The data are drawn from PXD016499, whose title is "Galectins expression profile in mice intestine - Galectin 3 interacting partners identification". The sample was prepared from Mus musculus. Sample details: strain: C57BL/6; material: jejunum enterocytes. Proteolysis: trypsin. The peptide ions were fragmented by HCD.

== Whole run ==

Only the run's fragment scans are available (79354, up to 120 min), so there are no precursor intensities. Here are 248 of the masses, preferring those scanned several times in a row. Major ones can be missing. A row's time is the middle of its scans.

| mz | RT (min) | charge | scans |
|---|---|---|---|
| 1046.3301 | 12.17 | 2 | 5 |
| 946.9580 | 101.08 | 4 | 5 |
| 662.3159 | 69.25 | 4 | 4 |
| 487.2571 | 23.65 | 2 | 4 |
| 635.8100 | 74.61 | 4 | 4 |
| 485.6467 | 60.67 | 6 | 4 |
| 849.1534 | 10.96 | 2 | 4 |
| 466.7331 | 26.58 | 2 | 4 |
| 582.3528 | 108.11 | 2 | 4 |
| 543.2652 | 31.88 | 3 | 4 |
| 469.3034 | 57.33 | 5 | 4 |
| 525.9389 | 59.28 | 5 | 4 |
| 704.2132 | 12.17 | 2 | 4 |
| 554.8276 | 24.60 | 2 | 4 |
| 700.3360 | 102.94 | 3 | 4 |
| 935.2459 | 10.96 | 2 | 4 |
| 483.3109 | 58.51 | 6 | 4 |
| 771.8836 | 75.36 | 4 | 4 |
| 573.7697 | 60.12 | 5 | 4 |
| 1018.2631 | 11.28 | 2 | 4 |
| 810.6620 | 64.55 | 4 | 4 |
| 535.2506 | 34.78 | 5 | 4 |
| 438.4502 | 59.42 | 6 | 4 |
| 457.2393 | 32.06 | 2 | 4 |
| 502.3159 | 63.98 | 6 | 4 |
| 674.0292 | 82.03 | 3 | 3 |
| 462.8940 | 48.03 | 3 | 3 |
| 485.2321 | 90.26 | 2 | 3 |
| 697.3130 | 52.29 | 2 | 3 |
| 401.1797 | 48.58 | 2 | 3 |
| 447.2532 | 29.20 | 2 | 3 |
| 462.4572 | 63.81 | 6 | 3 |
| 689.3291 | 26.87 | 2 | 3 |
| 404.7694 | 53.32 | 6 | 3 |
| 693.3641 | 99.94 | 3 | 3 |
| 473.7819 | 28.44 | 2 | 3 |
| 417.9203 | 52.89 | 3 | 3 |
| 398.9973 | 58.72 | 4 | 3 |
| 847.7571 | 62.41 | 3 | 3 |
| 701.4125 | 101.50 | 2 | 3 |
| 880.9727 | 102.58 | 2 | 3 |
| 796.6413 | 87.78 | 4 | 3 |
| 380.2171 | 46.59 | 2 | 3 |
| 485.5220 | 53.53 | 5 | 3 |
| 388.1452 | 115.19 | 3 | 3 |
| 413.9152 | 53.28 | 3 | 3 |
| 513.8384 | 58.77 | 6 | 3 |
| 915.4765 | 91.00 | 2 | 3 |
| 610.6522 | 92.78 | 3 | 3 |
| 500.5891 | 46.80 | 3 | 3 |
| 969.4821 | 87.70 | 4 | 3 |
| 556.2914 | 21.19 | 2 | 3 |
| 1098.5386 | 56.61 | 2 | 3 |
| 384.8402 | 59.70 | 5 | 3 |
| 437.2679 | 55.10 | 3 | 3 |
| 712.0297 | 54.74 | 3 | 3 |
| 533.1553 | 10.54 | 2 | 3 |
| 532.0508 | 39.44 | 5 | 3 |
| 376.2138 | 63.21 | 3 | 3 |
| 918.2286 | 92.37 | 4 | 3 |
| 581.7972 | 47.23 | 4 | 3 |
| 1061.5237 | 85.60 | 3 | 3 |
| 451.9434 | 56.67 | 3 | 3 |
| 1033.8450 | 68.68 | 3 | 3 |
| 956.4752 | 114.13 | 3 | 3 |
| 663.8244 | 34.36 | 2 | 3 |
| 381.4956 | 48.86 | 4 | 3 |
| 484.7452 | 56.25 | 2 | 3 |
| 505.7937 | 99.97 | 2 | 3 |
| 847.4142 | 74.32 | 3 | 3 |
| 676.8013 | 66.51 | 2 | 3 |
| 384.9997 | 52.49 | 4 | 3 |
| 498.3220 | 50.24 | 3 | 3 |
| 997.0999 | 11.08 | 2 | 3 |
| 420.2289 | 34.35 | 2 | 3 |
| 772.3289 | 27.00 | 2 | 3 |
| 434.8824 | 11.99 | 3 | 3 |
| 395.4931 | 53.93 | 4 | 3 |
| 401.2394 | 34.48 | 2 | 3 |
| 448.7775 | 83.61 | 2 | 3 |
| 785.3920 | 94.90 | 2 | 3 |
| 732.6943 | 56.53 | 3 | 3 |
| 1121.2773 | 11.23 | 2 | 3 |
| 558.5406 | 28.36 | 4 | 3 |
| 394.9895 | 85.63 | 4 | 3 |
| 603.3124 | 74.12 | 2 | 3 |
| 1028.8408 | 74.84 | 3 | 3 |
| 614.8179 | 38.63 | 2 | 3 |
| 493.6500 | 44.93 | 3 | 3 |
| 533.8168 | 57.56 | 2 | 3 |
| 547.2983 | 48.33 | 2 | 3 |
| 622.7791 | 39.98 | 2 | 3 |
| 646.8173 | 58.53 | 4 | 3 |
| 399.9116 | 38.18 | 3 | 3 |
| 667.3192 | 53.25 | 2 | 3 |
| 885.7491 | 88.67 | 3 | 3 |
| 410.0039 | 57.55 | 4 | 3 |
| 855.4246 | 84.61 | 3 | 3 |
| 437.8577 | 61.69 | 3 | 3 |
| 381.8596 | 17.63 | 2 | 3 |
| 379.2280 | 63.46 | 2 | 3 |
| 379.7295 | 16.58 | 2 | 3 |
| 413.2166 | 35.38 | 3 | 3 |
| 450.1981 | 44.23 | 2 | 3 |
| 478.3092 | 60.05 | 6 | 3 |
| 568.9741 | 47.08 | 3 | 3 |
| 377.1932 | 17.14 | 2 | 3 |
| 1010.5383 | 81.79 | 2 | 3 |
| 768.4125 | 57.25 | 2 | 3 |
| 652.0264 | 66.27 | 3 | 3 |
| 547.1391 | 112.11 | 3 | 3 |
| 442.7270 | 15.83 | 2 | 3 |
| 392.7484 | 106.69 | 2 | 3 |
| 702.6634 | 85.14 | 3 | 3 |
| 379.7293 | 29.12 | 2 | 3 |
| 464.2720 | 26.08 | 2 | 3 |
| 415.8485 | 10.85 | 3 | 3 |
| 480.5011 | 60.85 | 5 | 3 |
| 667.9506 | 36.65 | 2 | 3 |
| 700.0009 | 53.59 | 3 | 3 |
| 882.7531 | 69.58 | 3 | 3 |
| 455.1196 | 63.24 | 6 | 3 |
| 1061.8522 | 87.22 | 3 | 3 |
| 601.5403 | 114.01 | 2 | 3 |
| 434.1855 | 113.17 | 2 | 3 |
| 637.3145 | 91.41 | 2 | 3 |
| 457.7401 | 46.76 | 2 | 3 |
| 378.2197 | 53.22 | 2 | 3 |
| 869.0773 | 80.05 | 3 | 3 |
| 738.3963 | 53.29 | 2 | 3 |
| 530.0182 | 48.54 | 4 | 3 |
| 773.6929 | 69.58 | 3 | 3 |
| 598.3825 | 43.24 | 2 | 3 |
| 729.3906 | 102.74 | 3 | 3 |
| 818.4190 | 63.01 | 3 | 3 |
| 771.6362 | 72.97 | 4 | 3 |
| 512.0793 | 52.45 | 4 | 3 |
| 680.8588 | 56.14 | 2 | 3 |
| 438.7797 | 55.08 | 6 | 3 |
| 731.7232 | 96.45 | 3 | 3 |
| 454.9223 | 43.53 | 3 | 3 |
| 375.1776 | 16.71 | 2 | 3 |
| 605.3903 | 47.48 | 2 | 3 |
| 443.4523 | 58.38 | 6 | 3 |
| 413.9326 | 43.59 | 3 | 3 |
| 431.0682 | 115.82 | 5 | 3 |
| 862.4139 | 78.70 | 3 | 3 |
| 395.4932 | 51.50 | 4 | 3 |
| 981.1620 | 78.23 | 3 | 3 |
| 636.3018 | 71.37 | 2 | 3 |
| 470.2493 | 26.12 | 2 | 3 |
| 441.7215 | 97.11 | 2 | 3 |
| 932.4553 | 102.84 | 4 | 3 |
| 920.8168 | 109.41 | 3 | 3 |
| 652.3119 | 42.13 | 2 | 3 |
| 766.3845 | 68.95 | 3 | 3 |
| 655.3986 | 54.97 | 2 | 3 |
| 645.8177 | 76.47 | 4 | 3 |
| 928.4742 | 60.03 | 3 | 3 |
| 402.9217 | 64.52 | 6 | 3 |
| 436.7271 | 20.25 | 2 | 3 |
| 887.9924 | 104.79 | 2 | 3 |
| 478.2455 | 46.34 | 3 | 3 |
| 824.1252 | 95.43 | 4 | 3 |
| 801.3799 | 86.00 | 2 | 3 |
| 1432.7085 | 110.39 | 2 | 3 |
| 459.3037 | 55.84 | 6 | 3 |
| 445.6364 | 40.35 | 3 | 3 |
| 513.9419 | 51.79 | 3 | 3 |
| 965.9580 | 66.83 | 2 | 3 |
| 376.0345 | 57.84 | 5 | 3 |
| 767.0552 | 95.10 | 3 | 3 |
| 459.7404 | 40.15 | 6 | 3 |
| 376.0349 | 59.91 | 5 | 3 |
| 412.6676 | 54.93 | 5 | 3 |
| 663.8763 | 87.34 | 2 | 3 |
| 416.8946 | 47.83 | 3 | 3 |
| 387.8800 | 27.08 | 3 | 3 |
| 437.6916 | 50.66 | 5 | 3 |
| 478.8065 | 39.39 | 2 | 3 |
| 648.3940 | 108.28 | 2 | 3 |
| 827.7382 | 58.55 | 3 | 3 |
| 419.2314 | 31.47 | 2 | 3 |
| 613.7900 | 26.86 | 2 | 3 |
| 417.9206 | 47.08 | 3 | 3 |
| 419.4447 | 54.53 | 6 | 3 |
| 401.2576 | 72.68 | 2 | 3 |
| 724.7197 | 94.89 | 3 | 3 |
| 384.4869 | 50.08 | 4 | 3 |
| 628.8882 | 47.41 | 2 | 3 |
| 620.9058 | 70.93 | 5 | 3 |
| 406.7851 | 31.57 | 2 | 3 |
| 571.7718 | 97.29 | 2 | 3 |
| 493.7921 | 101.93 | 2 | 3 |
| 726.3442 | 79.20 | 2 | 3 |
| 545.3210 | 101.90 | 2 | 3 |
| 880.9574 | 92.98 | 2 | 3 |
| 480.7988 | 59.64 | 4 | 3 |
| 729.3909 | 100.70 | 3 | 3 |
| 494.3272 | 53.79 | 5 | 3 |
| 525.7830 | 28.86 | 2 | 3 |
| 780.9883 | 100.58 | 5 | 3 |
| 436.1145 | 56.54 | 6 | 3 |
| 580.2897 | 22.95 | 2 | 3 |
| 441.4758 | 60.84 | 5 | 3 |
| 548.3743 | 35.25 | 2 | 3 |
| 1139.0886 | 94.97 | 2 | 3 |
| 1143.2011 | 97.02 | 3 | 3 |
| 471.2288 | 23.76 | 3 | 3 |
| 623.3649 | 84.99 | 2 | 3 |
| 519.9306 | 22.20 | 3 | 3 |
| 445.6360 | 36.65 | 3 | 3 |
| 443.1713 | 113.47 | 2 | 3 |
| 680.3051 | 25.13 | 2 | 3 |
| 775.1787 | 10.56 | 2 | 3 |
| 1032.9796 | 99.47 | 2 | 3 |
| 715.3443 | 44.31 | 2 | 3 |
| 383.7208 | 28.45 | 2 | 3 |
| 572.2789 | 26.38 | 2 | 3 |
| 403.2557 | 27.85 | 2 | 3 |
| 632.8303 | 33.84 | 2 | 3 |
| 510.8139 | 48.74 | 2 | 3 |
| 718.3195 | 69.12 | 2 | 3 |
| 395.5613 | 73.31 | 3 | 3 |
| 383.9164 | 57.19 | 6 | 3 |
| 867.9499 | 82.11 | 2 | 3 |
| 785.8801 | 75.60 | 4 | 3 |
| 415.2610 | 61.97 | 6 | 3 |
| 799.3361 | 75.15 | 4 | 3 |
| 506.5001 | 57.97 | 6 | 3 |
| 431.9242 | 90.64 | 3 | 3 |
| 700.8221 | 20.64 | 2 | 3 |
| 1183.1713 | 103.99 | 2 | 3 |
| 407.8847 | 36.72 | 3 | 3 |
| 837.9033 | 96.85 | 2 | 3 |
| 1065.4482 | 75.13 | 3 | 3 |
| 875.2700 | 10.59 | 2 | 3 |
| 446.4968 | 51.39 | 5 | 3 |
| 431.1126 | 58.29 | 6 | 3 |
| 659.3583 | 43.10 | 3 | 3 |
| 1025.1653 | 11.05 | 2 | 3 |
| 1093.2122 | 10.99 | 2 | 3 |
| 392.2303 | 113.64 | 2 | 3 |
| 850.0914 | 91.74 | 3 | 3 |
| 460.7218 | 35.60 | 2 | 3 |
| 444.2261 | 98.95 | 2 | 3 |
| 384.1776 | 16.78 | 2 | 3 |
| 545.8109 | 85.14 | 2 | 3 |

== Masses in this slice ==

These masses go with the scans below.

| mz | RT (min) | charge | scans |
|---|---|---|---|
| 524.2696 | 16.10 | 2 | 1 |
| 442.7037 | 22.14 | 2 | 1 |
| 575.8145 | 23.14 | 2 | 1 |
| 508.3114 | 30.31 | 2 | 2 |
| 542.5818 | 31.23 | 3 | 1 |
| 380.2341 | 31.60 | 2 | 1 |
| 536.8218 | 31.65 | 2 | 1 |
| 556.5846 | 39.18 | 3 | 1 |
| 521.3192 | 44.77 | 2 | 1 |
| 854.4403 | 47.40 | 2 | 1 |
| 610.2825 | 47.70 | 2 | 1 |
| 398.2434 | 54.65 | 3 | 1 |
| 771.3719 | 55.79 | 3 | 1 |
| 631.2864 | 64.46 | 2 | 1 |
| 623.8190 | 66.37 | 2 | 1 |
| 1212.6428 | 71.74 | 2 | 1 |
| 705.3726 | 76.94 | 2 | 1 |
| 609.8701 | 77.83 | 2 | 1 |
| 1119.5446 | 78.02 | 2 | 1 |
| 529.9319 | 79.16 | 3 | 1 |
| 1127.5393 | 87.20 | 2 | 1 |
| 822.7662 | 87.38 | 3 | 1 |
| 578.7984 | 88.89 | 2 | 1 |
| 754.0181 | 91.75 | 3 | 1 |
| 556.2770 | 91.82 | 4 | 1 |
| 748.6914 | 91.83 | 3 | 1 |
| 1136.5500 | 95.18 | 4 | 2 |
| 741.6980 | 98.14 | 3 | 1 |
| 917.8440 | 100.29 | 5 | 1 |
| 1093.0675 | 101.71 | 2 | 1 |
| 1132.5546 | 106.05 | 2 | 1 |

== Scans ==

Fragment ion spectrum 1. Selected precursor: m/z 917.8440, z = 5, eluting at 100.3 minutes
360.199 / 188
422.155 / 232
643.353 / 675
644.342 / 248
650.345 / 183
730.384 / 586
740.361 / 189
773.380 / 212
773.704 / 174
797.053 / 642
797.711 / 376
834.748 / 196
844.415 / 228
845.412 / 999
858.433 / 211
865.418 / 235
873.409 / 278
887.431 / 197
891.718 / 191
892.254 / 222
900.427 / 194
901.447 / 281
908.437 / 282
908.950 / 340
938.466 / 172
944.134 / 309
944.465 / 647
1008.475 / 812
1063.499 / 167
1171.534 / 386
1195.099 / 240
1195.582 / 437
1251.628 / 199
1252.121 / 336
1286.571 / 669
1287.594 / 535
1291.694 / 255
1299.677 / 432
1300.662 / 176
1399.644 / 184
Fragment matches: none made
Best match: no peptide assigned

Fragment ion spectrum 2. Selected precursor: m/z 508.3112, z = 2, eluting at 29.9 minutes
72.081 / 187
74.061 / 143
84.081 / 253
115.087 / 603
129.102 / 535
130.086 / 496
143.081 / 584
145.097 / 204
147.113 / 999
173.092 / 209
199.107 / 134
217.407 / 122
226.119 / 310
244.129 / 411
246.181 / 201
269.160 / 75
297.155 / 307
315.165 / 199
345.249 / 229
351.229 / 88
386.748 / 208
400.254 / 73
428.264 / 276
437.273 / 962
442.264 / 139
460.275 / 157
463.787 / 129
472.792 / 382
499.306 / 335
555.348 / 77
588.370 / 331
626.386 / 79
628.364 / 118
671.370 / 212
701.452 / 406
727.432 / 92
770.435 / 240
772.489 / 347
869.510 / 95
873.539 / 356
Fragment matches:
Imm-V: 72.081
Imm-T: 74.061
Imm-K-NH3: 84.081
a2+: 115.087
y1-H2O+: 129.102
y1-NH3+: 130.086
b2+: 143.081
internal AT-CO: 145.097
y1+: 147.113
internal AT: 173.092
b3-H2O+: 226.119
b3+: 244.129
y2+: 246.181
b4-H2O+: 297.155
b4+: 315.165
y3+: 345.249
y6++: 351.229
y7++: 386.748
y8-H2O++: 428.264
y8++: 437.273
y4-H2O+: 442.264
y4+: 460.275
y9-H2O++: 463.787
y9++: 472.792
prec-H2O++: 499.306
y5+: 588.370
b7+: 671.370
y6+: 701.452
b8+: 770.435
y7+: 772.489
b9+: 869.510
y8+: 873.539
Best match: AATALKDVVK
Certainty: 0.99

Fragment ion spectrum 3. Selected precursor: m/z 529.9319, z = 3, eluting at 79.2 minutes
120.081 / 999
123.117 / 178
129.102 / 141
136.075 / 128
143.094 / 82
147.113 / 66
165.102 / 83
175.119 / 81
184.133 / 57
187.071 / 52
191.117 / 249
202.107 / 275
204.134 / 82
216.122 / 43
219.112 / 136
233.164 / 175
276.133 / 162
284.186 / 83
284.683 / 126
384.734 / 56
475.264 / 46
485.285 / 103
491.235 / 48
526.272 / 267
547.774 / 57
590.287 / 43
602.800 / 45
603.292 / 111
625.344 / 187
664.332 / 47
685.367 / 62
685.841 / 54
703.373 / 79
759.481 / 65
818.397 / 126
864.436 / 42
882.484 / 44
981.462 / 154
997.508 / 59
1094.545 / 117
Fragment matches:
Imm-F: 120.081
y1-H2O+: 129.102
Imm-Y: 136.075
y1+: 147.113
a2+: 191.117
y2+: 204.134
b2+: 219.112
internal FQ: 276.133
y4+: 475.264
y8++: 491.235
y9++: 547.774
y5+: 590.287
y10-H2O++: 602.800
y10-NH3++: 603.292
y6-H2O+: 685.367
y6+: 703.373
y7+: 818.397
y8+: 981.462
y9+: 1094.545
Best match: FAFQLYDLDRDGK
Certainty: 0.99

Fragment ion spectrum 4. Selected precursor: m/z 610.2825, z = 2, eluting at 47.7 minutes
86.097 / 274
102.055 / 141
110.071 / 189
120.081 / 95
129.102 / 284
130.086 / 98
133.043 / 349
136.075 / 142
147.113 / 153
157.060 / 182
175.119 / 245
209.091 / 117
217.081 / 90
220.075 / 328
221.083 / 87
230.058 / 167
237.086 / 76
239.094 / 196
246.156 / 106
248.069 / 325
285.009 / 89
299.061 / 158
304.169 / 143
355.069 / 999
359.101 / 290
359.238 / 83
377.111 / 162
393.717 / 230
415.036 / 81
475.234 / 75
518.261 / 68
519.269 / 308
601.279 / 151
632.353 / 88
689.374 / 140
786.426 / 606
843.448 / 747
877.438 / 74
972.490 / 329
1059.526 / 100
Fragment matches:
Imm-L/I: 86.097
Imm-E: 102.055
a1+: 133.043
y1+: 175.119
internal SE: 217.081
a2+: 220.075
b2-H2O+: 230.058
y2+: 246.156
b2+: 248.069
b3-H2O+: 359.101
y3+: 359.238
b3+: 377.111
y7++: 393.717
y4+: 519.269
prec-H2O++: 601.279
y5+: 632.353
y6+: 689.374
y7+: 786.426
y8+: 843.448
y9+: 972.490
y10+: 1059.526
Best match: C(cam)SEGPGLC(cam)LAR
Certainty: 0.99

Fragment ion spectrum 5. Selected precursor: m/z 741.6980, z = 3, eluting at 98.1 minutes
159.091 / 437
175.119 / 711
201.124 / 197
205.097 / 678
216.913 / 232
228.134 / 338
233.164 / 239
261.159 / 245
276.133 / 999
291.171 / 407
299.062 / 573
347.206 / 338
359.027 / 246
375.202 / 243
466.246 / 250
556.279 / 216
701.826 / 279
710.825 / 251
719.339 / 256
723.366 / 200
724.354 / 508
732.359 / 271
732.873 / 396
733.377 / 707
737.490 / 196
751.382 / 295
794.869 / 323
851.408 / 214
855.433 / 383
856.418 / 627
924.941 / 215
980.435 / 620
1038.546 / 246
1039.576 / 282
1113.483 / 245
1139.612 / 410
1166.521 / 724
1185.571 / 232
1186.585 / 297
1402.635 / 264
Fragment matches: none made
Best match: no confident match

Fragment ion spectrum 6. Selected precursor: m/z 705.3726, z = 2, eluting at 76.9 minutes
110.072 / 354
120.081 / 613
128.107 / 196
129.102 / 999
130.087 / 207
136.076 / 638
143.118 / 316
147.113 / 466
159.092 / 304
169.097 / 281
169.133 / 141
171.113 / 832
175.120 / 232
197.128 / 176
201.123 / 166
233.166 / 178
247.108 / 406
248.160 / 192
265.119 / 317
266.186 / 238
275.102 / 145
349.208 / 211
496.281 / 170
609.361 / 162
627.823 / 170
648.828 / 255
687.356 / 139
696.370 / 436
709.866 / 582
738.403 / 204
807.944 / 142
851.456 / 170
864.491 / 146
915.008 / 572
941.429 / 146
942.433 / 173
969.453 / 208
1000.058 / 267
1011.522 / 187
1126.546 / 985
Fragment matches:
Imm-F: 120.081
a1+: 128.107
y1-H2O+: 129.102
y1-NH3+: 130.087
y1+: 147.113
y2+: 248.160
b2-H2O+: 266.186
y3+: 349.208
y4+: 496.281
y5+: 609.361
y10++: 627.823
prec-H2O++: 696.370
y6+: 738.403
y8+: 1011.522
y9+: 1126.546
Best match: (ac)-LKDC(cam)IELFTTK
Certainty: 0.90

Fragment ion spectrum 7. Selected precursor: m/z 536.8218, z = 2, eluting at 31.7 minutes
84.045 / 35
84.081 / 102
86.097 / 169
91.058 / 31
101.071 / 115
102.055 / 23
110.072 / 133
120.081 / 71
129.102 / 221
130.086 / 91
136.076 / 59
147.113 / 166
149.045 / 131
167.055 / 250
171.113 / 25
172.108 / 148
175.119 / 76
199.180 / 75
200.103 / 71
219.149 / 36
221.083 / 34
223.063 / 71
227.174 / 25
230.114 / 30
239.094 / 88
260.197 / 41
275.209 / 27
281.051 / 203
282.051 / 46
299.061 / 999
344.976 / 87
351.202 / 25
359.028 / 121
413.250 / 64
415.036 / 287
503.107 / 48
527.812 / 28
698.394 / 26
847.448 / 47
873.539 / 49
Fragment matches:
Imm-K-NH3: 84.081
Imm-L/I: 86.097
a1+: 101.071
y1-H2O+: 129.102
y1-NH3+: 130.086
y1+: 147.113
a2+: 172.108
b2+: 200.103
prec-H2O++: 527.812
y8+: 873.539
Best match: (cam)-AATALKDVVK
Certainty: 0.35
Other candidates: another sequence or form, 0.65

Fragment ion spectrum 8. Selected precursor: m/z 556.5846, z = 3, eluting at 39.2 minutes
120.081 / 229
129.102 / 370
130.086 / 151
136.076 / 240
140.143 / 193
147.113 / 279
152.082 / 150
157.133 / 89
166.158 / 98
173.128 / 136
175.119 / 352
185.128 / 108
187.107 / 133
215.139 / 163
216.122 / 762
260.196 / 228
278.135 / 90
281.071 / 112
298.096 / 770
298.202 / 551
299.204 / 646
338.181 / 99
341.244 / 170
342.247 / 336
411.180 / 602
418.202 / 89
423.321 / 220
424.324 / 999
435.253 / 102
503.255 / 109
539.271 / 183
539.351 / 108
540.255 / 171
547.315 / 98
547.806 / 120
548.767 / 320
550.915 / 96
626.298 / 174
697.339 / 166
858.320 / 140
Fragment matches:
Imm-F: 120.081
a1+: 152.082
y1+: 175.119
y4++: 278.135
y3+: 418.202
prec-NH3+++: 550.915
y5+: 626.298
y6+: 697.339
b7+: 858.320
Best match: (ac)-HEAFESDLAAHQDR
Certainty: 0.30
Other candidates: another sequence or form, 0.70

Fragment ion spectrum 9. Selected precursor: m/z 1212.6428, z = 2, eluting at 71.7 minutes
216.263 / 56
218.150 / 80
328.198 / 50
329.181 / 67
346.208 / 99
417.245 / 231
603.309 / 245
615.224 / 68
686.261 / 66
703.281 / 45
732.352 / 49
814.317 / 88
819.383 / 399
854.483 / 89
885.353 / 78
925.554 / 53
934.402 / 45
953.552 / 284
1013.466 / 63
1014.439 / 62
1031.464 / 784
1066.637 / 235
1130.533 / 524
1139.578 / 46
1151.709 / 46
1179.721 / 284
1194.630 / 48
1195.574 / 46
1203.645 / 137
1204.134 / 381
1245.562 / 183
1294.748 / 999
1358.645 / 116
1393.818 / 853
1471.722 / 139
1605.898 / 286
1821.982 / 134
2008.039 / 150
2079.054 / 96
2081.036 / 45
Fragment matches:
y2+: 218.150
y3-H2O+: 328.198
y3-NH3+: 329.181
y3+: 346.208
y4+: 417.245
y6+: 603.309
internal PDSEGE: 615.224
y7+: 732.352
y8+: 819.383
b9+: 854.483
a10+: 925.554
b10+: 953.552
y10-NH3+: 1014.439
y10+: 1031.464
b11+: 1066.637
y11+: 1130.533
b23++: 1139.578
b12+: 1179.721
prec-H2O++: 1203.645
prec-NH3++: 1204.134
y12+: 1245.562
b13+: 1294.748
y13+: 1358.645
b14+: 1393.818
y14+: 1471.722
b16+: 1605.898
b18+: 1821.982
b20+: 2008.039
b21+: 2079.054
Best match: RLVGQGATAVLLDVPDSEGEAQAK
Certainty: 0.99

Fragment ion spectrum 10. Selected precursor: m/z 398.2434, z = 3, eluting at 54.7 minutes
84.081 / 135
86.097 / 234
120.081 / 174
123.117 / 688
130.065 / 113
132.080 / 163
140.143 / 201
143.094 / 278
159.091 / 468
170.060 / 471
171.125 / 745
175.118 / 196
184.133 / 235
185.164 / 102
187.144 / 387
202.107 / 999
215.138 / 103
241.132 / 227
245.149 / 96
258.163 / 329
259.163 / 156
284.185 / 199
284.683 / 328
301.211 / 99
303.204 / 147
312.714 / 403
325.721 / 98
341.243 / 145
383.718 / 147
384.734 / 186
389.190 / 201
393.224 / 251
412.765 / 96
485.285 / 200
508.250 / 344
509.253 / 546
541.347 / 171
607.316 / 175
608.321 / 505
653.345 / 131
Fragment matches:
Imm-L/I: 86.097
y1+: 175.118
a2+: 187.144
b2+: 215.138
y8++: 383.718
y7+: 653.345
Best match: TLVLLGAHGVGR
Certainty: 0.90

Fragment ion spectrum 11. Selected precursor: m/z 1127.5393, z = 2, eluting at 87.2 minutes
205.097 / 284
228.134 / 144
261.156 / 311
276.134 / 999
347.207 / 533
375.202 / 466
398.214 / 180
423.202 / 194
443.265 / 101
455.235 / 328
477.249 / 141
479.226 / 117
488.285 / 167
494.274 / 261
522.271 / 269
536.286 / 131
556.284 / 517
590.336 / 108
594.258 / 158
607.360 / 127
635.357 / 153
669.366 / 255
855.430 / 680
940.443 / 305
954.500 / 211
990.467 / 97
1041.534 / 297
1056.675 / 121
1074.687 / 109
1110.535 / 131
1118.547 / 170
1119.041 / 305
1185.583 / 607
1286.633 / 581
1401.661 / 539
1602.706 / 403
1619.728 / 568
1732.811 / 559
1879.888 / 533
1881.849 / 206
Fragment matches:
b2+: 205.097
internal GAV: 228.134
y2+: 261.156
b3+: 276.134
a4+: 347.207
b4+: 375.202
y3+: 398.214
y4+: 455.235
internal FLW(diox): 479.226
a5+: 494.274
b5+: 522.271
y5+: 556.284
internal FLW(diox)D: 594.258
a6+: 607.360
b6+: 635.357
y6+: 669.366
y8+: 855.430
y17++: 940.443
y9+: 954.500
y10+: 1041.534
y12+: 1185.583
y13+: 1286.633
y14+: 1401.661
y15-NH3+: 1602.706
y15+: 1619.728
y16+: 1732.811
y17+: 1879.888
Best match: FGAVFLW(diox)DTGSSVGEITGHNK
Certainty: 0.90

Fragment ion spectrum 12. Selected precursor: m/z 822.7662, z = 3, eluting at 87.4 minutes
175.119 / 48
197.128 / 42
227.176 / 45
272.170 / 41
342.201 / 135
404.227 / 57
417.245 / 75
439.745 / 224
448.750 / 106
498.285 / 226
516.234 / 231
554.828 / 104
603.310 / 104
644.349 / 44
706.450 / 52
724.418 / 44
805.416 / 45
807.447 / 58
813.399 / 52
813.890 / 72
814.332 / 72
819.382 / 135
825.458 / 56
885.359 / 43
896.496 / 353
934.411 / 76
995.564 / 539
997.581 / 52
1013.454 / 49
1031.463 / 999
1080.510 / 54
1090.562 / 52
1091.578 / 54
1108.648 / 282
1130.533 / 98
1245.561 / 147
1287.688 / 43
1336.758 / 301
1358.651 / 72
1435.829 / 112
Compared with scan 9, the neutral mass is about 42.01 Da heavier. Shared peaks include that scan's y4+, y6+, y8+, y10+, y11+, y12+ and y13+. Shifted by that mass: that scan's b9+ to 896.496, b10+ to 995.564, b11+ to 1108.648, b13+ to 1336.758, b14+ to 1435.829.
Fragment matches:
internal VP: 197.128
internal LL: 227.176
internal LLD: 342.201
b8-H2O++: 404.227
y4+: 417.245
b9-H2O++: 439.745
b9++: 448.750
b10++: 498.285
y10++: 516.234
b11++: 554.828
y6+: 603.310
b8-H2O+: 807.447
y8+: 819.382
b8+: 825.458
b9+: 896.496
y9+: 934.411
b10+: 995.564
y10-H2O+: 1013.454
y10+: 1031.463
b11+: 1108.648
y11+: 1130.533
y12+: 1245.561
b13+: 1336.758
y13+: 1358.651
b14+: 1435.829
Best match: (ac)-RLVGQGATAVLLDVPDSEGEAQAK
Certainty: 0.50
Other candidates: another sequence or form, 0.50

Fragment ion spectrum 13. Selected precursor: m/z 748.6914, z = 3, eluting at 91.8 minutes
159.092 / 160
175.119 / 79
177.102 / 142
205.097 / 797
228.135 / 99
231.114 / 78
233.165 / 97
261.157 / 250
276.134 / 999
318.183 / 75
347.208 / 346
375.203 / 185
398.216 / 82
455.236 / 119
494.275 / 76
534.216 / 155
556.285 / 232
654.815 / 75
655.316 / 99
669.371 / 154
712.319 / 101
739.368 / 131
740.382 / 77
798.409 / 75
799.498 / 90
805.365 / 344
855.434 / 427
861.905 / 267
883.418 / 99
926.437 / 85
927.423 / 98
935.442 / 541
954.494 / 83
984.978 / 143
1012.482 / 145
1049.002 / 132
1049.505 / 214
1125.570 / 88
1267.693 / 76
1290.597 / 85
Against scan 11, this peptide measures about 10.01 Da lighter. Recurring here: that scan's b4+, y2+, y3+, y4+, y5+, y6+, y8+ and y9+. Shifted by that mass, divided by the ion's charge: that scan's y17++ to 935.442.
Fragment matches:
Imm-W: 159.092
a2+: 177.102
b2+: 205.097
internal GAV: 228.135
y2+: 261.157
b3+: 276.134
internal AVF: 318.183
a4+: 347.208
b4+: 375.203
y3+: 398.216
y4+: 455.236
y5+: 556.285
y6+: 669.371
y14++: 712.319
y7+: 798.409
y15++: 805.365
y8+: 855.434
y16++: 861.905
y17-H2O++: 926.437
y17++: 935.442
y9+: 954.494
y18++: 984.978
y20++: 1049.002
y20++ M+1: 1049.505
b12+: 1290.597
Best match: FGAVFLWDTGSSVGEITGHNK, carrying a sodium ion in place of a proton (+21.982 Da) at an undetermined site
Certainty: 0.90

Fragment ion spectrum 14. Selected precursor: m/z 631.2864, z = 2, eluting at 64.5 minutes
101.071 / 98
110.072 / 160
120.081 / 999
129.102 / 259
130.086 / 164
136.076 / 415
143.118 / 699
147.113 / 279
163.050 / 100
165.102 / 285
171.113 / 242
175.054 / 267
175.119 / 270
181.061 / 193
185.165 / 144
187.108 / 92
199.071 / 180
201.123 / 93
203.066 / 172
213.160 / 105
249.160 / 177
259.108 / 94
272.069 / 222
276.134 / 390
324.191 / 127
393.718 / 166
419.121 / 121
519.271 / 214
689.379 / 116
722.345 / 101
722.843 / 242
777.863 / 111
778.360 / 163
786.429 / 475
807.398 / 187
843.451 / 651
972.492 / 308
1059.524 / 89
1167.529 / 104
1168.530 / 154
Compared with scan 4, this peptide measures about 42.01 Da heavier. Shared peaks include that scan's y1+, y4+, y6+, y7+, y7++, y8+, y9+ and y10+. Shifted by that mass: that scan's b3+ to 419.121.
Fragment matches:
a1+: 175.054
y1+: 175.119
b2-H2O+: 272.069
y7++: 393.718
b3+: 419.121
y4+: 519.271
y6+: 689.379
y7+: 786.429
y8+: 843.451
y9+: 972.492
y10+: 1059.524
Best match: (ac)-C(cam)SEGPGLC(cam)LAR
Certainty: 0.90

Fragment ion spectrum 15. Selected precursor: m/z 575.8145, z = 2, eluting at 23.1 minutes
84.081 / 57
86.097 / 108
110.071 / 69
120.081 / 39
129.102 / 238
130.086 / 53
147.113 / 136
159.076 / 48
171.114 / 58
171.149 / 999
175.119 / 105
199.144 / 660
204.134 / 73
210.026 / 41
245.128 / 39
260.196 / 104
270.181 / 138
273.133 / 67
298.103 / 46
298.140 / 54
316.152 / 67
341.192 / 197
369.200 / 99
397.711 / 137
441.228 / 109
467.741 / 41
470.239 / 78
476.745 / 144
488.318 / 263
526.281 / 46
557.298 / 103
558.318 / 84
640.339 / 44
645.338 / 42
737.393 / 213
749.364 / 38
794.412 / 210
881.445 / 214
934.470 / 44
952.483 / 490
Fragment matches:
Imm-K-NH3: 84.081
Imm-L/I: 86.097
Imm-H: 110.071
y1-H2O+: 129.102
y1-NH3+: 130.086
y1+: 147.113
internal AS: 159.076
internal VA: 171.114
a2+: 171.149
b2+: 199.144
y2+: 204.134
b3+: 270.181
y3+: 341.192
y7++: 369.200
y8++: 397.711
y9++: 441.228
y10-H2O++: 467.741
y4+: 470.239
y10++: 476.745
y11++: 526.281
y6+: 640.339
y7+: 737.393
y8+: 794.412
y9+: 881.445
y10-H2O+: 934.470
y10+: 952.483
Best match: VVASGPGLEHGK
Certainty: 0.99

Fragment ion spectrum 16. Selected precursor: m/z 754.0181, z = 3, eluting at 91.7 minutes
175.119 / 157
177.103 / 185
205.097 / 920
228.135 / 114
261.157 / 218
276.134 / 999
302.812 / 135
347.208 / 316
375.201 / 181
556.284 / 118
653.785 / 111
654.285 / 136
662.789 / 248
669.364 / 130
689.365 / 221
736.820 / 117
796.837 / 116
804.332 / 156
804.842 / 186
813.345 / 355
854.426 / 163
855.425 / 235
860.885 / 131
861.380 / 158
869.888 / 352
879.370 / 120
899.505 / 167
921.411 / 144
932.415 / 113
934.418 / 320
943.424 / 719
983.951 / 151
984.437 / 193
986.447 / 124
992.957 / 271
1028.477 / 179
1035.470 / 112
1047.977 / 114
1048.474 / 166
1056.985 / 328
Against scan 11, the neutral mass is about 5.97 Da heavier. Recurring here: scan 11's b2+, b3+, b4+, y2+, y5+, y6+ and y8+. Moved by the same mass, divided by the ion's charge: that scan's y17++ to 943.424.
Fragment matches:
a2+: 177.103
b2+: 205.097
internal GAV: 228.135
y2+: 261.157
b3+: 276.134
a4+: 347.208
b4+: 375.201
y5+: 556.284
y6+: 669.364
y15-H2O++: 804.332
y15-NH3++: 804.842
y15++: 813.345
y8+: 855.425
y16-H2O++: 860.885
y16-NH3++: 861.380
y16++: 869.888
y17-H2O++: 934.418
y17++: 943.424
y18-H2O++: 983.951
y18-NH3++: 984.437
y18++: 992.957
y19++: 1028.477
y20-H2O++: 1047.977
b20-H2O++: 1048.474
y20++: 1056.985
Best match: FGAVFLWDTGSSVGEITGHNK, carrying a potassium ion in place of a proton (+37.956 Da) at an undetermined site
Certainty: 0.90

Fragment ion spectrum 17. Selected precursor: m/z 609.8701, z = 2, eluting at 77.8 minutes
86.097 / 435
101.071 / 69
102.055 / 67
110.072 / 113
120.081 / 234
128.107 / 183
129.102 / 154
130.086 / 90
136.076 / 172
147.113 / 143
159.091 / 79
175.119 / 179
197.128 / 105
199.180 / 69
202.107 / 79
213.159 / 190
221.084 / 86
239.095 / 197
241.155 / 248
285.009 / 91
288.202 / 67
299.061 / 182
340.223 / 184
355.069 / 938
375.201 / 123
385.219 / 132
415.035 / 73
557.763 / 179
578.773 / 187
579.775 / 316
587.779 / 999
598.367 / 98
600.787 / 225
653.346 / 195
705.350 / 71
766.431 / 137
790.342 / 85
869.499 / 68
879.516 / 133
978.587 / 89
Fragment matches:
Imm-L/I: 86.097
Imm-H: 110.072
y1+: 175.119
a2+: 213.159
b2+: 241.155
b3+: 340.223
y7+: 653.346
y8+: 766.431
y9+: 879.516
y10+: 978.587
Best match: (+26)-TLVLLGAHGVGR
Certainty: 0.35
Other candidates: another sequence or form, 0.65

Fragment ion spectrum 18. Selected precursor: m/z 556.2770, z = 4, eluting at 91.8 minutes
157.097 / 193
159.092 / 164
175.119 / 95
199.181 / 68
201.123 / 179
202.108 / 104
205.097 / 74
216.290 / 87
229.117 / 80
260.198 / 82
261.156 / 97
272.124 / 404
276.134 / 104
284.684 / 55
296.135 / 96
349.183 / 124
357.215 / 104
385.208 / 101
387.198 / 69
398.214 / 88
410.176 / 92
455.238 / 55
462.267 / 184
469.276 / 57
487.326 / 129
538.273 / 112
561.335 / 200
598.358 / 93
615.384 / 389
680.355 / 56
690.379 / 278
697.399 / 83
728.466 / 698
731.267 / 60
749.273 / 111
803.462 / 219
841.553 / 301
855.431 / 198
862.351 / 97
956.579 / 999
Relative to scan 13, this peptide measures about 21.97 Da lighter. Recurring here: scan 13's b2+, b3+, y2+, y3+, y4+ and y8+.
Fragment matches:
Imm-W: 159.092
b2+: 205.097
y2+: 261.156
b3+: 276.134
y3+: 398.214
y4+: 455.238
y5-H2O+: 538.273
y8+: 855.431
Best match: FGAVFLWDTGSSVGEITGHNK
Certainty: 0.90
Probably mixed in: GVDLLQNLIK, 2+, precursor 556.84. Ions: b2+ 157.097, y2+ 260.198, b3+ 272.124, b4+ 385.208, y4+ 487.326, y5+ 615.384, y6+ 728.466, y7+ 841.553, y8+ 956.579

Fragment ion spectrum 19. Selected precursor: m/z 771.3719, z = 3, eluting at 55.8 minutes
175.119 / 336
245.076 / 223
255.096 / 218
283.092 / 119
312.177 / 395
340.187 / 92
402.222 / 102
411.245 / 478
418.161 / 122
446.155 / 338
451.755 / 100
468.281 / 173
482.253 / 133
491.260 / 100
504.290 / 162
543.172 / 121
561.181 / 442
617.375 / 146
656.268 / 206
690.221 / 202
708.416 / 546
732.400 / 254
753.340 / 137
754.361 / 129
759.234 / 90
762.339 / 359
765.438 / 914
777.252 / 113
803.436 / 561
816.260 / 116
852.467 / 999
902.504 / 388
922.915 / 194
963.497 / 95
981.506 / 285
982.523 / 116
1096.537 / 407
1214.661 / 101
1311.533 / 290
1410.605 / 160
Fragment matches:
internal PEL: 340.187
y7++: 402.222
y8++: 451.755
b4+: 468.281
y4+: 504.290
y5+: 617.375
b12++: 656.268
y6+: 732.400
y7+: 803.436
y8+: 902.504
y17++: 922.915
b12+: 1311.533
b13+: 1410.605
Best match: KPELPDGDNDDDVVADISNRK
Certainty: 0.90

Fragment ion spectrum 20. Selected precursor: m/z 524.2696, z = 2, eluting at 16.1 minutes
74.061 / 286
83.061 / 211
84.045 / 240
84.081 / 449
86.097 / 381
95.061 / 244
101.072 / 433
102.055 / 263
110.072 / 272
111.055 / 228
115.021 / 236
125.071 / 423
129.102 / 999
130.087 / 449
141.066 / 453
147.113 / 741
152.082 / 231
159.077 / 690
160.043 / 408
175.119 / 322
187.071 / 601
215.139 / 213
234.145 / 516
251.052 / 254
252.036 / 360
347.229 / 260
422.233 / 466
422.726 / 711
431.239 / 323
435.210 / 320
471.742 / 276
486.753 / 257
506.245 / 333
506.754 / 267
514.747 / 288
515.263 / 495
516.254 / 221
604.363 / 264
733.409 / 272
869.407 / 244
Fragment matches:
Imm-E-H2O: 84.045
Imm-K-NH3: 84.081
Imm-L/I: 86.097
Imm-Q: 101.072
Imm-E: 102.055
y1-H2O+: 129.102
y1-NH3+: 130.087
y1+: 147.113
a2+: 159.077
b2+: 187.071
y2+: 234.145
y3+: 347.229
y7-H2O++: 422.233
y7-NH3++: 422.726
y7++: 431.239
y8-H2O++: 486.753
prec-H2O++: 515.263
y5+: 604.363
y6+: 733.409
Best match: GEQEKELSK
Certainty: 0.99

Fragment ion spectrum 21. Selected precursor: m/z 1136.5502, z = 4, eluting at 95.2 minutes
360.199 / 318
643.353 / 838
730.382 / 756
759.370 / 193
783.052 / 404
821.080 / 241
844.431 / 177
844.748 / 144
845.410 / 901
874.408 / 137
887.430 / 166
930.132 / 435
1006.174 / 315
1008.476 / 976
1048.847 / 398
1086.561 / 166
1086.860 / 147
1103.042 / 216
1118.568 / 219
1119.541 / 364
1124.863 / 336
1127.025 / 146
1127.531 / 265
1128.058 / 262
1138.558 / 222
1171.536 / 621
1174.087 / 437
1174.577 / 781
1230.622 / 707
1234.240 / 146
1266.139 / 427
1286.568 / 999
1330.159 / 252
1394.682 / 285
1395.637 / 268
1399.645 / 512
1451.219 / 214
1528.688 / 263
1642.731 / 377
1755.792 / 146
Fragment matches:
y3+: 360.199
y6+: 643.353
y7+: 730.382
b20+++: 759.370
b21+++: 783.052
b23+++: 844.431
y8+: 845.410
b25+++: 930.132
y9+: 1008.476
b28+++: 1048.847
b29+++: 1086.561
b19++: 1103.042
b20++: 1138.558
y10+: 1171.536
b21++: 1174.087
b22++: 1230.622
b23++: 1266.139
y11+: 1286.568
b24++: 1330.159
b25++: 1394.682
y12+: 1399.645
b26++: 1451.219
y13+: 1528.688
y14+: 1642.731
y15+: 1755.792
Best match: KHEAFESDLAAHQDRVEQIAAIAQELNELDYYDSPSVNAR
Certainty: 0.90

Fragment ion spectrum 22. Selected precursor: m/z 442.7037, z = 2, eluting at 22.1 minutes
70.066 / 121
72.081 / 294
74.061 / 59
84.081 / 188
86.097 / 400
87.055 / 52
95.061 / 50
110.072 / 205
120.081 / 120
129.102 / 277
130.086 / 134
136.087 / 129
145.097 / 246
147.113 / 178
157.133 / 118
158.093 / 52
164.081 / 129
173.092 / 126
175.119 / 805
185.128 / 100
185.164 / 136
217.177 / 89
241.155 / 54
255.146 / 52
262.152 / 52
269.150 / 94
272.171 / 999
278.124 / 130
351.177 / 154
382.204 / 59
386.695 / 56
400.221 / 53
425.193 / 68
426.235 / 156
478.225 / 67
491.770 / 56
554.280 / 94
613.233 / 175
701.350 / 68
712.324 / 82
Fragment matches:
Imm-P: 70.066
Imm-N: 87.055
Imm-H: 110.072
a1+: 136.087
y1-NH3+: 158.093
b1+: 164.081
y1+: 175.119
y2-NH3+: 255.146
y2+: 272.171
b2+: 278.124
b5+: 613.233
Best match: (+26)-HNGYDPR
Certainty: 0.90

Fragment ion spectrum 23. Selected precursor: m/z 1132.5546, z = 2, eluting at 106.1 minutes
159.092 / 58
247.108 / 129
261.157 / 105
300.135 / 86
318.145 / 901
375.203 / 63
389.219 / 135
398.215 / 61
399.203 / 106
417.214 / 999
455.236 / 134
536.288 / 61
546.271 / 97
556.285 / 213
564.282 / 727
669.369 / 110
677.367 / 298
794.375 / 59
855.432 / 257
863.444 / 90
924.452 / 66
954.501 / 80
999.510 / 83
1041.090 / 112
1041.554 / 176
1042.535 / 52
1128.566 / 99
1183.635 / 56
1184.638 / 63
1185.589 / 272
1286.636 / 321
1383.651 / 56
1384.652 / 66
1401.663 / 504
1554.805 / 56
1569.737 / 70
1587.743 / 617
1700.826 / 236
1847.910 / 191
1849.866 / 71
Relative to scan 18, the neutral mass is about 42.02 Da heavier. Shared peaks include that scan's y2+, y3+, y4+ and y8+. Moved by the same mass: that scan's b2+ to 247.108, b3+ to 318.145.
Fragment matches:
Imm-W: 159.092
b2+: 247.108
y2+: 261.157
b3-H2O+: 300.135
b3+: 318.145
internal GAVF: 375.203
a4+: 389.219
y3+: 398.215
b4-H2O+: 399.203
b4+: 417.214
y4+: 455.236
a5+: 536.288
b5-H2O+: 546.271
y5+: 556.285
b5+: 564.282
y6+: 669.369
b6+: 677.367
y15++: 794.375
y8+: 855.432
b7+: 863.444
y17++: 924.452
y9+: 954.501
y11+: 1128.566
y12+: 1185.589
y13+: 1286.636
y14-H2O+: 1383.651
y14-H2O+ M+1: 1384.652
y14+: 1401.663
y15-H2O+: 1569.737
y15+: 1587.743
y16+: 1700.826
y17+: 1847.910
Best match: (ac)-FGAVFLWDTGSSVGEITGHNK
Certainty: 0.90

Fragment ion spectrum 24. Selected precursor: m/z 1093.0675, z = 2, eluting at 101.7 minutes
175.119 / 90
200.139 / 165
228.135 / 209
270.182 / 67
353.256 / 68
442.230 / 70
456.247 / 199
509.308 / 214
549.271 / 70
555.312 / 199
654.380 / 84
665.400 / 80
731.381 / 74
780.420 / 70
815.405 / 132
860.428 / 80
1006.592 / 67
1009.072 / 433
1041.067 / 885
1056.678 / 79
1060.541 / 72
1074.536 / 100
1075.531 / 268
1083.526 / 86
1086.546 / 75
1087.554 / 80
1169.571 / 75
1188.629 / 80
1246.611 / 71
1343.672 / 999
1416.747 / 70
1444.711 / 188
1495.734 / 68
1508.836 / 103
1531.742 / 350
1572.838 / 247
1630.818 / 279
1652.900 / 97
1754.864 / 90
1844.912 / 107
Fragment matches:
y1+: 175.119
a2+: 200.139
b2+: 228.135
b4+: 456.247
b5+: 555.312
b6+: 654.380
y7+: 731.381
y8+: 860.428
y10+: 1060.541
y11+: 1246.611
y12+: 1343.672
y13+: 1444.711
y14+: 1531.742
y15+: 1630.818
y17+: 1844.912
Best match: NIIDVVSTPWTVESGGNQLR
Certainty: 0.99

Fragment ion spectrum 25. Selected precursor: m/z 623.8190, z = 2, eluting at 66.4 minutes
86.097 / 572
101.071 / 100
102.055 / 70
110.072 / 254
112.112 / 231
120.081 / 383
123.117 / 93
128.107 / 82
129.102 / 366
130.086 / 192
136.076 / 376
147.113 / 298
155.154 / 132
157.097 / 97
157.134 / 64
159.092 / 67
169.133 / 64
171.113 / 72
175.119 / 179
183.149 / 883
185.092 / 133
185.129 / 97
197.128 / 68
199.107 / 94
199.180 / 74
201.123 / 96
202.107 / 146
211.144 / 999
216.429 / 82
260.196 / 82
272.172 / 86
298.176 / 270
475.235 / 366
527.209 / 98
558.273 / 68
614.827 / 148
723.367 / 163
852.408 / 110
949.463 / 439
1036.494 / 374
Fragment matches:
Imm-L/I: 86.097
Imm-Q: 101.071
Imm-E: 102.055
a1+: 112.112
y1-H2O+: 129.102
y1-NH3+: 130.086
Imm-Y: 136.076
y1+: 147.113
internal SP-CO: 157.097
a2+: 183.149
internal SP: 185.092
b2+: 211.144
y2+: 260.196
b3+: 298.176
y8++: 475.235
internal PEGQD: 527.209
y6+: 723.367
y7+: 852.408
y8+: 949.463
y9+: 1036.494
Best match: (+26)-IASPEGQDYLK
Certainty: 0.85
Other candidates: another sequence or form, 0.15

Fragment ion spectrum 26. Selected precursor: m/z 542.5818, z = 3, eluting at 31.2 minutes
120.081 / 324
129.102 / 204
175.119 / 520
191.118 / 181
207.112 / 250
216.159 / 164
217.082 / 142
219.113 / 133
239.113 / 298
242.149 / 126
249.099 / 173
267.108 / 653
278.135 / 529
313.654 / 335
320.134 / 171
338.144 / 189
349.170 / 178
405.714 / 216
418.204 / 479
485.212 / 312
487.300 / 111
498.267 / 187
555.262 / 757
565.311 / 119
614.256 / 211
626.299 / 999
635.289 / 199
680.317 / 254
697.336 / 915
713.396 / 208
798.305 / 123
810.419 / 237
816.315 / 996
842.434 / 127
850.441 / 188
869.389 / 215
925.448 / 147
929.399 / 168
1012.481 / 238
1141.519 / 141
Fragment matches:
Imm-F: 120.081
y1+: 175.119
internal AF-CO: 191.118
internal ES: 217.082
internal AF: 219.113
a2+: 239.113
b2-H2O+: 249.099
b2+: 267.108
y4++: 278.135
y5++: 313.654
b3-H2O+: 320.134
b3+: 338.144
y6++: 349.170
y7++: 405.714
y3+: 418.204
b4+: 485.212
y4+: 555.262
b5+: 614.256
y5+: 626.299
y12++: 680.317
y6+: 697.336
b7-H2O+: 798.305
y7+: 810.419
b7+: 816.315
y8+: 925.448
b8+: 929.399
y9+: 1012.481
y10+: 1141.519
Best match: HEAFESDLAAHQDR
Certainty: 0.99

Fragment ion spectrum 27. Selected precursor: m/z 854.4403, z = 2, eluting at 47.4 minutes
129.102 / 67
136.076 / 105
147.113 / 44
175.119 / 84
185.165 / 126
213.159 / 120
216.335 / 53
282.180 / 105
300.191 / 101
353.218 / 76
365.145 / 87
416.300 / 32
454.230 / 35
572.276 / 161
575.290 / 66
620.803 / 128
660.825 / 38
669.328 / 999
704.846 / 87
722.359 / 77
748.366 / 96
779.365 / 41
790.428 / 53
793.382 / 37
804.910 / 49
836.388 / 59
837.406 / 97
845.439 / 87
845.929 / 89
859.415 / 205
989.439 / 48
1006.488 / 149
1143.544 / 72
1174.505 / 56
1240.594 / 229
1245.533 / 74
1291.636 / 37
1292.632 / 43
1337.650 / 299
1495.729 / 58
Fragment matches:
y1+: 175.119
a2+: 185.165
b2+: 213.159
b3-H2O+: 282.180
b3+: 300.191
b4-H2O+: 353.218
y9++: 572.276
y5+: 575.290
y10++: 620.803
y11++: 669.328
y12++: 704.846
y6+: 722.359
y13++: 748.366
y14++: 804.910
prec-H2O++: 845.439
prec-NH3++: 845.929
y7+: 859.415
y8+: 1006.488
y9+: 1143.544
y10+: 1240.594
y11+: 1337.650
y13+: 1495.729
Best match: VLSAPPHFHFGQTNR
Certainty: 0.99

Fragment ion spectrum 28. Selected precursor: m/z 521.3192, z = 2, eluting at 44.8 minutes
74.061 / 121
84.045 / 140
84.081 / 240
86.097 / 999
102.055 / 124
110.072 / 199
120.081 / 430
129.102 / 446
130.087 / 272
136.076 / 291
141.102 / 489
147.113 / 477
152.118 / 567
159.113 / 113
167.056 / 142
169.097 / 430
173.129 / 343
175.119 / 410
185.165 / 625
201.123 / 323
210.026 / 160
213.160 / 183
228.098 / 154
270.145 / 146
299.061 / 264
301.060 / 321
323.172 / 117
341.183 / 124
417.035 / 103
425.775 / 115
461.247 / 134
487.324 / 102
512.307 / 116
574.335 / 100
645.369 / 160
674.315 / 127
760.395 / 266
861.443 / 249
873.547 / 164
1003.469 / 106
Fragment matches:
Imm-T: 74.061
Imm-K-NH3: 84.081
Imm-L/I: 86.097
y1-H2O+: 129.102
y1-NH3+: 130.087
a2+: 141.102
y1+: 147.113
b2+: 169.097
b3+: 270.145
b4-H2O+: 323.172
b4+: 341.183
y8+: 873.547
Best match: (+26)-AATALKDVVK
Certainty: 0.35
Other candidates: another sequence or form, 0.65

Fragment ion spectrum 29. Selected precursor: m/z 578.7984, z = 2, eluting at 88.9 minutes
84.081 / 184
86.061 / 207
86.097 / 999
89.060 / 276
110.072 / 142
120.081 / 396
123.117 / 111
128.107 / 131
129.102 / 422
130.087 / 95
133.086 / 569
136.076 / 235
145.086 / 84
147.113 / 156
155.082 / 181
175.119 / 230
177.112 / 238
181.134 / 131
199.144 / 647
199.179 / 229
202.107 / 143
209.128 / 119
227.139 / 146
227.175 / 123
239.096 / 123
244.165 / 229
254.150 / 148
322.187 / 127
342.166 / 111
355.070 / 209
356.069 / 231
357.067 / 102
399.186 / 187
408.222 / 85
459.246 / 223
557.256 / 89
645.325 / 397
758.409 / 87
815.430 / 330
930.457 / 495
Fragment matches:
a1+: 86.061
Imm-L/I: 86.097
Imm-H: 110.072
Imm-F: 120.081
y1+: 175.119
a2+: 199.144
b2-H2O+: 209.128
b2+: 227.139
y2+: 322.187
b3+: 342.166
b4+: 399.186
y6++: 408.222
y3+: 459.246
y4+: 645.325
y5+: 758.409
y6+: 815.430
y7+: 930.457
Best match: (ac)-ALDGLWHFR
Certainty: 0.80
Other candidates: another sequence or form, 0.20

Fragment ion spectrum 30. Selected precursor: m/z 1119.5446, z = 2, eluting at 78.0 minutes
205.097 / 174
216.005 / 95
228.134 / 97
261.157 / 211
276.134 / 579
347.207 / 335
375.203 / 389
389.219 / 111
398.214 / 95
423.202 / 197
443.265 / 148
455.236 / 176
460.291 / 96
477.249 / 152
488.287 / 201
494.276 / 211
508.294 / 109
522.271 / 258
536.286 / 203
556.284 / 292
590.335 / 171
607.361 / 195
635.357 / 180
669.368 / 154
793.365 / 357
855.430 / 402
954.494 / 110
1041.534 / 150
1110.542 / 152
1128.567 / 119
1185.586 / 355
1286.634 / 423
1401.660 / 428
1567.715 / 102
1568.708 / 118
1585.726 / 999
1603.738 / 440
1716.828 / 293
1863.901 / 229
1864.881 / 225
Against scan 18, the neutral mass is about 16.00 Da heavier. Shared peaks include scan 18's b2+, b3+, y2+, y3+, y4+ and y8+.
Fragment matches:
b2+: 205.097
internal GAV: 228.134
y2+: 261.157
b3+: 276.134
a4+: 347.207
b4+: 375.203
y3+: 398.214
y4+: 455.236
a5+: 494.276
b5+: 522.271
y5+: 556.284
a6+: 607.361
b6+: 635.357
y6+: 669.368
y15-H2O++: 793.365
y8+: 855.430
y9+: 954.494
y10+: 1041.534
y11+: 1128.567
y12+: 1185.586
y13+: 1286.634
y14+: 1401.660
y15-H2O+: 1585.726
y15+: 1603.738
y16+: 1716.828
y17+: 1863.901
Best match: FGAVFLW(ox)DTGSSVGEITGHNK
Certainty: 0.90

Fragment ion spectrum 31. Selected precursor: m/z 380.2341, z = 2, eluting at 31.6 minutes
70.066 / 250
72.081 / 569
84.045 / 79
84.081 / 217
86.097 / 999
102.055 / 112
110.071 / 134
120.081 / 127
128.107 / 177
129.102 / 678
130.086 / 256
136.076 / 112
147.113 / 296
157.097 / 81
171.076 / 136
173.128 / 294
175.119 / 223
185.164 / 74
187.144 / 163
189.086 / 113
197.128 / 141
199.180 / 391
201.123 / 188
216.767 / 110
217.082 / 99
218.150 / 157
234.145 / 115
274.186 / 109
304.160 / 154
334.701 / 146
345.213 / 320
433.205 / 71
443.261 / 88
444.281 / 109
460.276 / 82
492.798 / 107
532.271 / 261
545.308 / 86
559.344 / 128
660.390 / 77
Fragment matches:
Imm-V: 72.081
Imm-E-H2O: 84.045
Imm-K-NH3: 84.081
Imm-L/I: 86.097
Imm-E: 102.055
y1-H2O+: 129.102
y1-NH3+: 130.086
y1+: 147.113
a2+: 173.128
b2+: 201.123
y2+: 218.150
y4+: 460.276
y5+: 559.344
y6+: 660.390
Best match: VTVLEAK
Certainty: 0.98

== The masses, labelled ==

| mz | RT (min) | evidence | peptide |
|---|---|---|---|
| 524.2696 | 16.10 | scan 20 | GEQEKELSK |
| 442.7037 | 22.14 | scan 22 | (+26)-HNGYDPR |
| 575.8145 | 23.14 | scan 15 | VVASGPGLEHGK |
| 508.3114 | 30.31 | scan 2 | AATALKDVVK |
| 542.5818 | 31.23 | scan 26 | HEAFESDLAAHQDR |
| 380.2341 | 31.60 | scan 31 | VTVLEAK |
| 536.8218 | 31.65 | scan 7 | (cam)-AATALKDVVK (only a guess) |
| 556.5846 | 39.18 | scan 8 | (ac)-HEAFESDLAAHQDR (only a guess) |
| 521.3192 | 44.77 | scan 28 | (+26)-AATALKDVVK (only a guess) |
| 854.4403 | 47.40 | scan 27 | VLSAPPHFHFGQTNR |
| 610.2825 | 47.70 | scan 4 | C(cam)SEGPGLC(cam)LAR |
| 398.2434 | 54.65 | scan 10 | TLVLLGAHGVGR |
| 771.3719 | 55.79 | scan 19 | KPELPDGDNDDDVVADISNRK |
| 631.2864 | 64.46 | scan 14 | (ac)-C(cam)SEGPGLC(cam)LAR |
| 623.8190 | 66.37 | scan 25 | (+26)-IASPEGQDYLK |
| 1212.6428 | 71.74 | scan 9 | RLVGQGATAVLLDVPDSEGEAQAK |
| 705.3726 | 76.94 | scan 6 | (ac)-LKDC(cam)IELFTTK |
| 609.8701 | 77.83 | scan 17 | (+26)-TLVLLGAHGVGR (only a guess) |
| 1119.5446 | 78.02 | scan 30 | FGAVFLW(ox)DTGSSVGEITGHNK |
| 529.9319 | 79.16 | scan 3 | FAFQLYDLDRDGK |
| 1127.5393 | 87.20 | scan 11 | FGAVFLW(diox)DTGSSVGEITGHNK |
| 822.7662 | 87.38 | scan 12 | (ac)-RLVGQGATAVLLDVPDSEGEAQAK (uncertain) |
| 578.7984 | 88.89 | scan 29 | (ac)-ALDGLWHFR (uncertain) |
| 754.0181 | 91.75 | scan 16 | FGAVFLWDTGSSVGEITGHNK, carrying a potassium ion in place of a proton (+37.956 Da) at an undetermined site |
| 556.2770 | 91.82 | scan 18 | FGAVFLWDTGSSVGEITGHNK |
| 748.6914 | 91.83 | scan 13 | FGAVFLWDTGSSVGEITGHNK with a sodium ion in place of a proton (+21.982 Da); the site is not settled |
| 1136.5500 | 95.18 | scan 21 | KHEAFESDLAAHQDRVEQIAAIAQELNELDYYDSPSVNAR |
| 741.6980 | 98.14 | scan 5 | unassigned |
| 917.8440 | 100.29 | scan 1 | unassigned |
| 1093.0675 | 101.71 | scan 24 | NIIDVVSTPWTVESGGNQLR |
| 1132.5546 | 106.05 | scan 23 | (ac)-FGAVFLWDTGSSVGEITGHNK |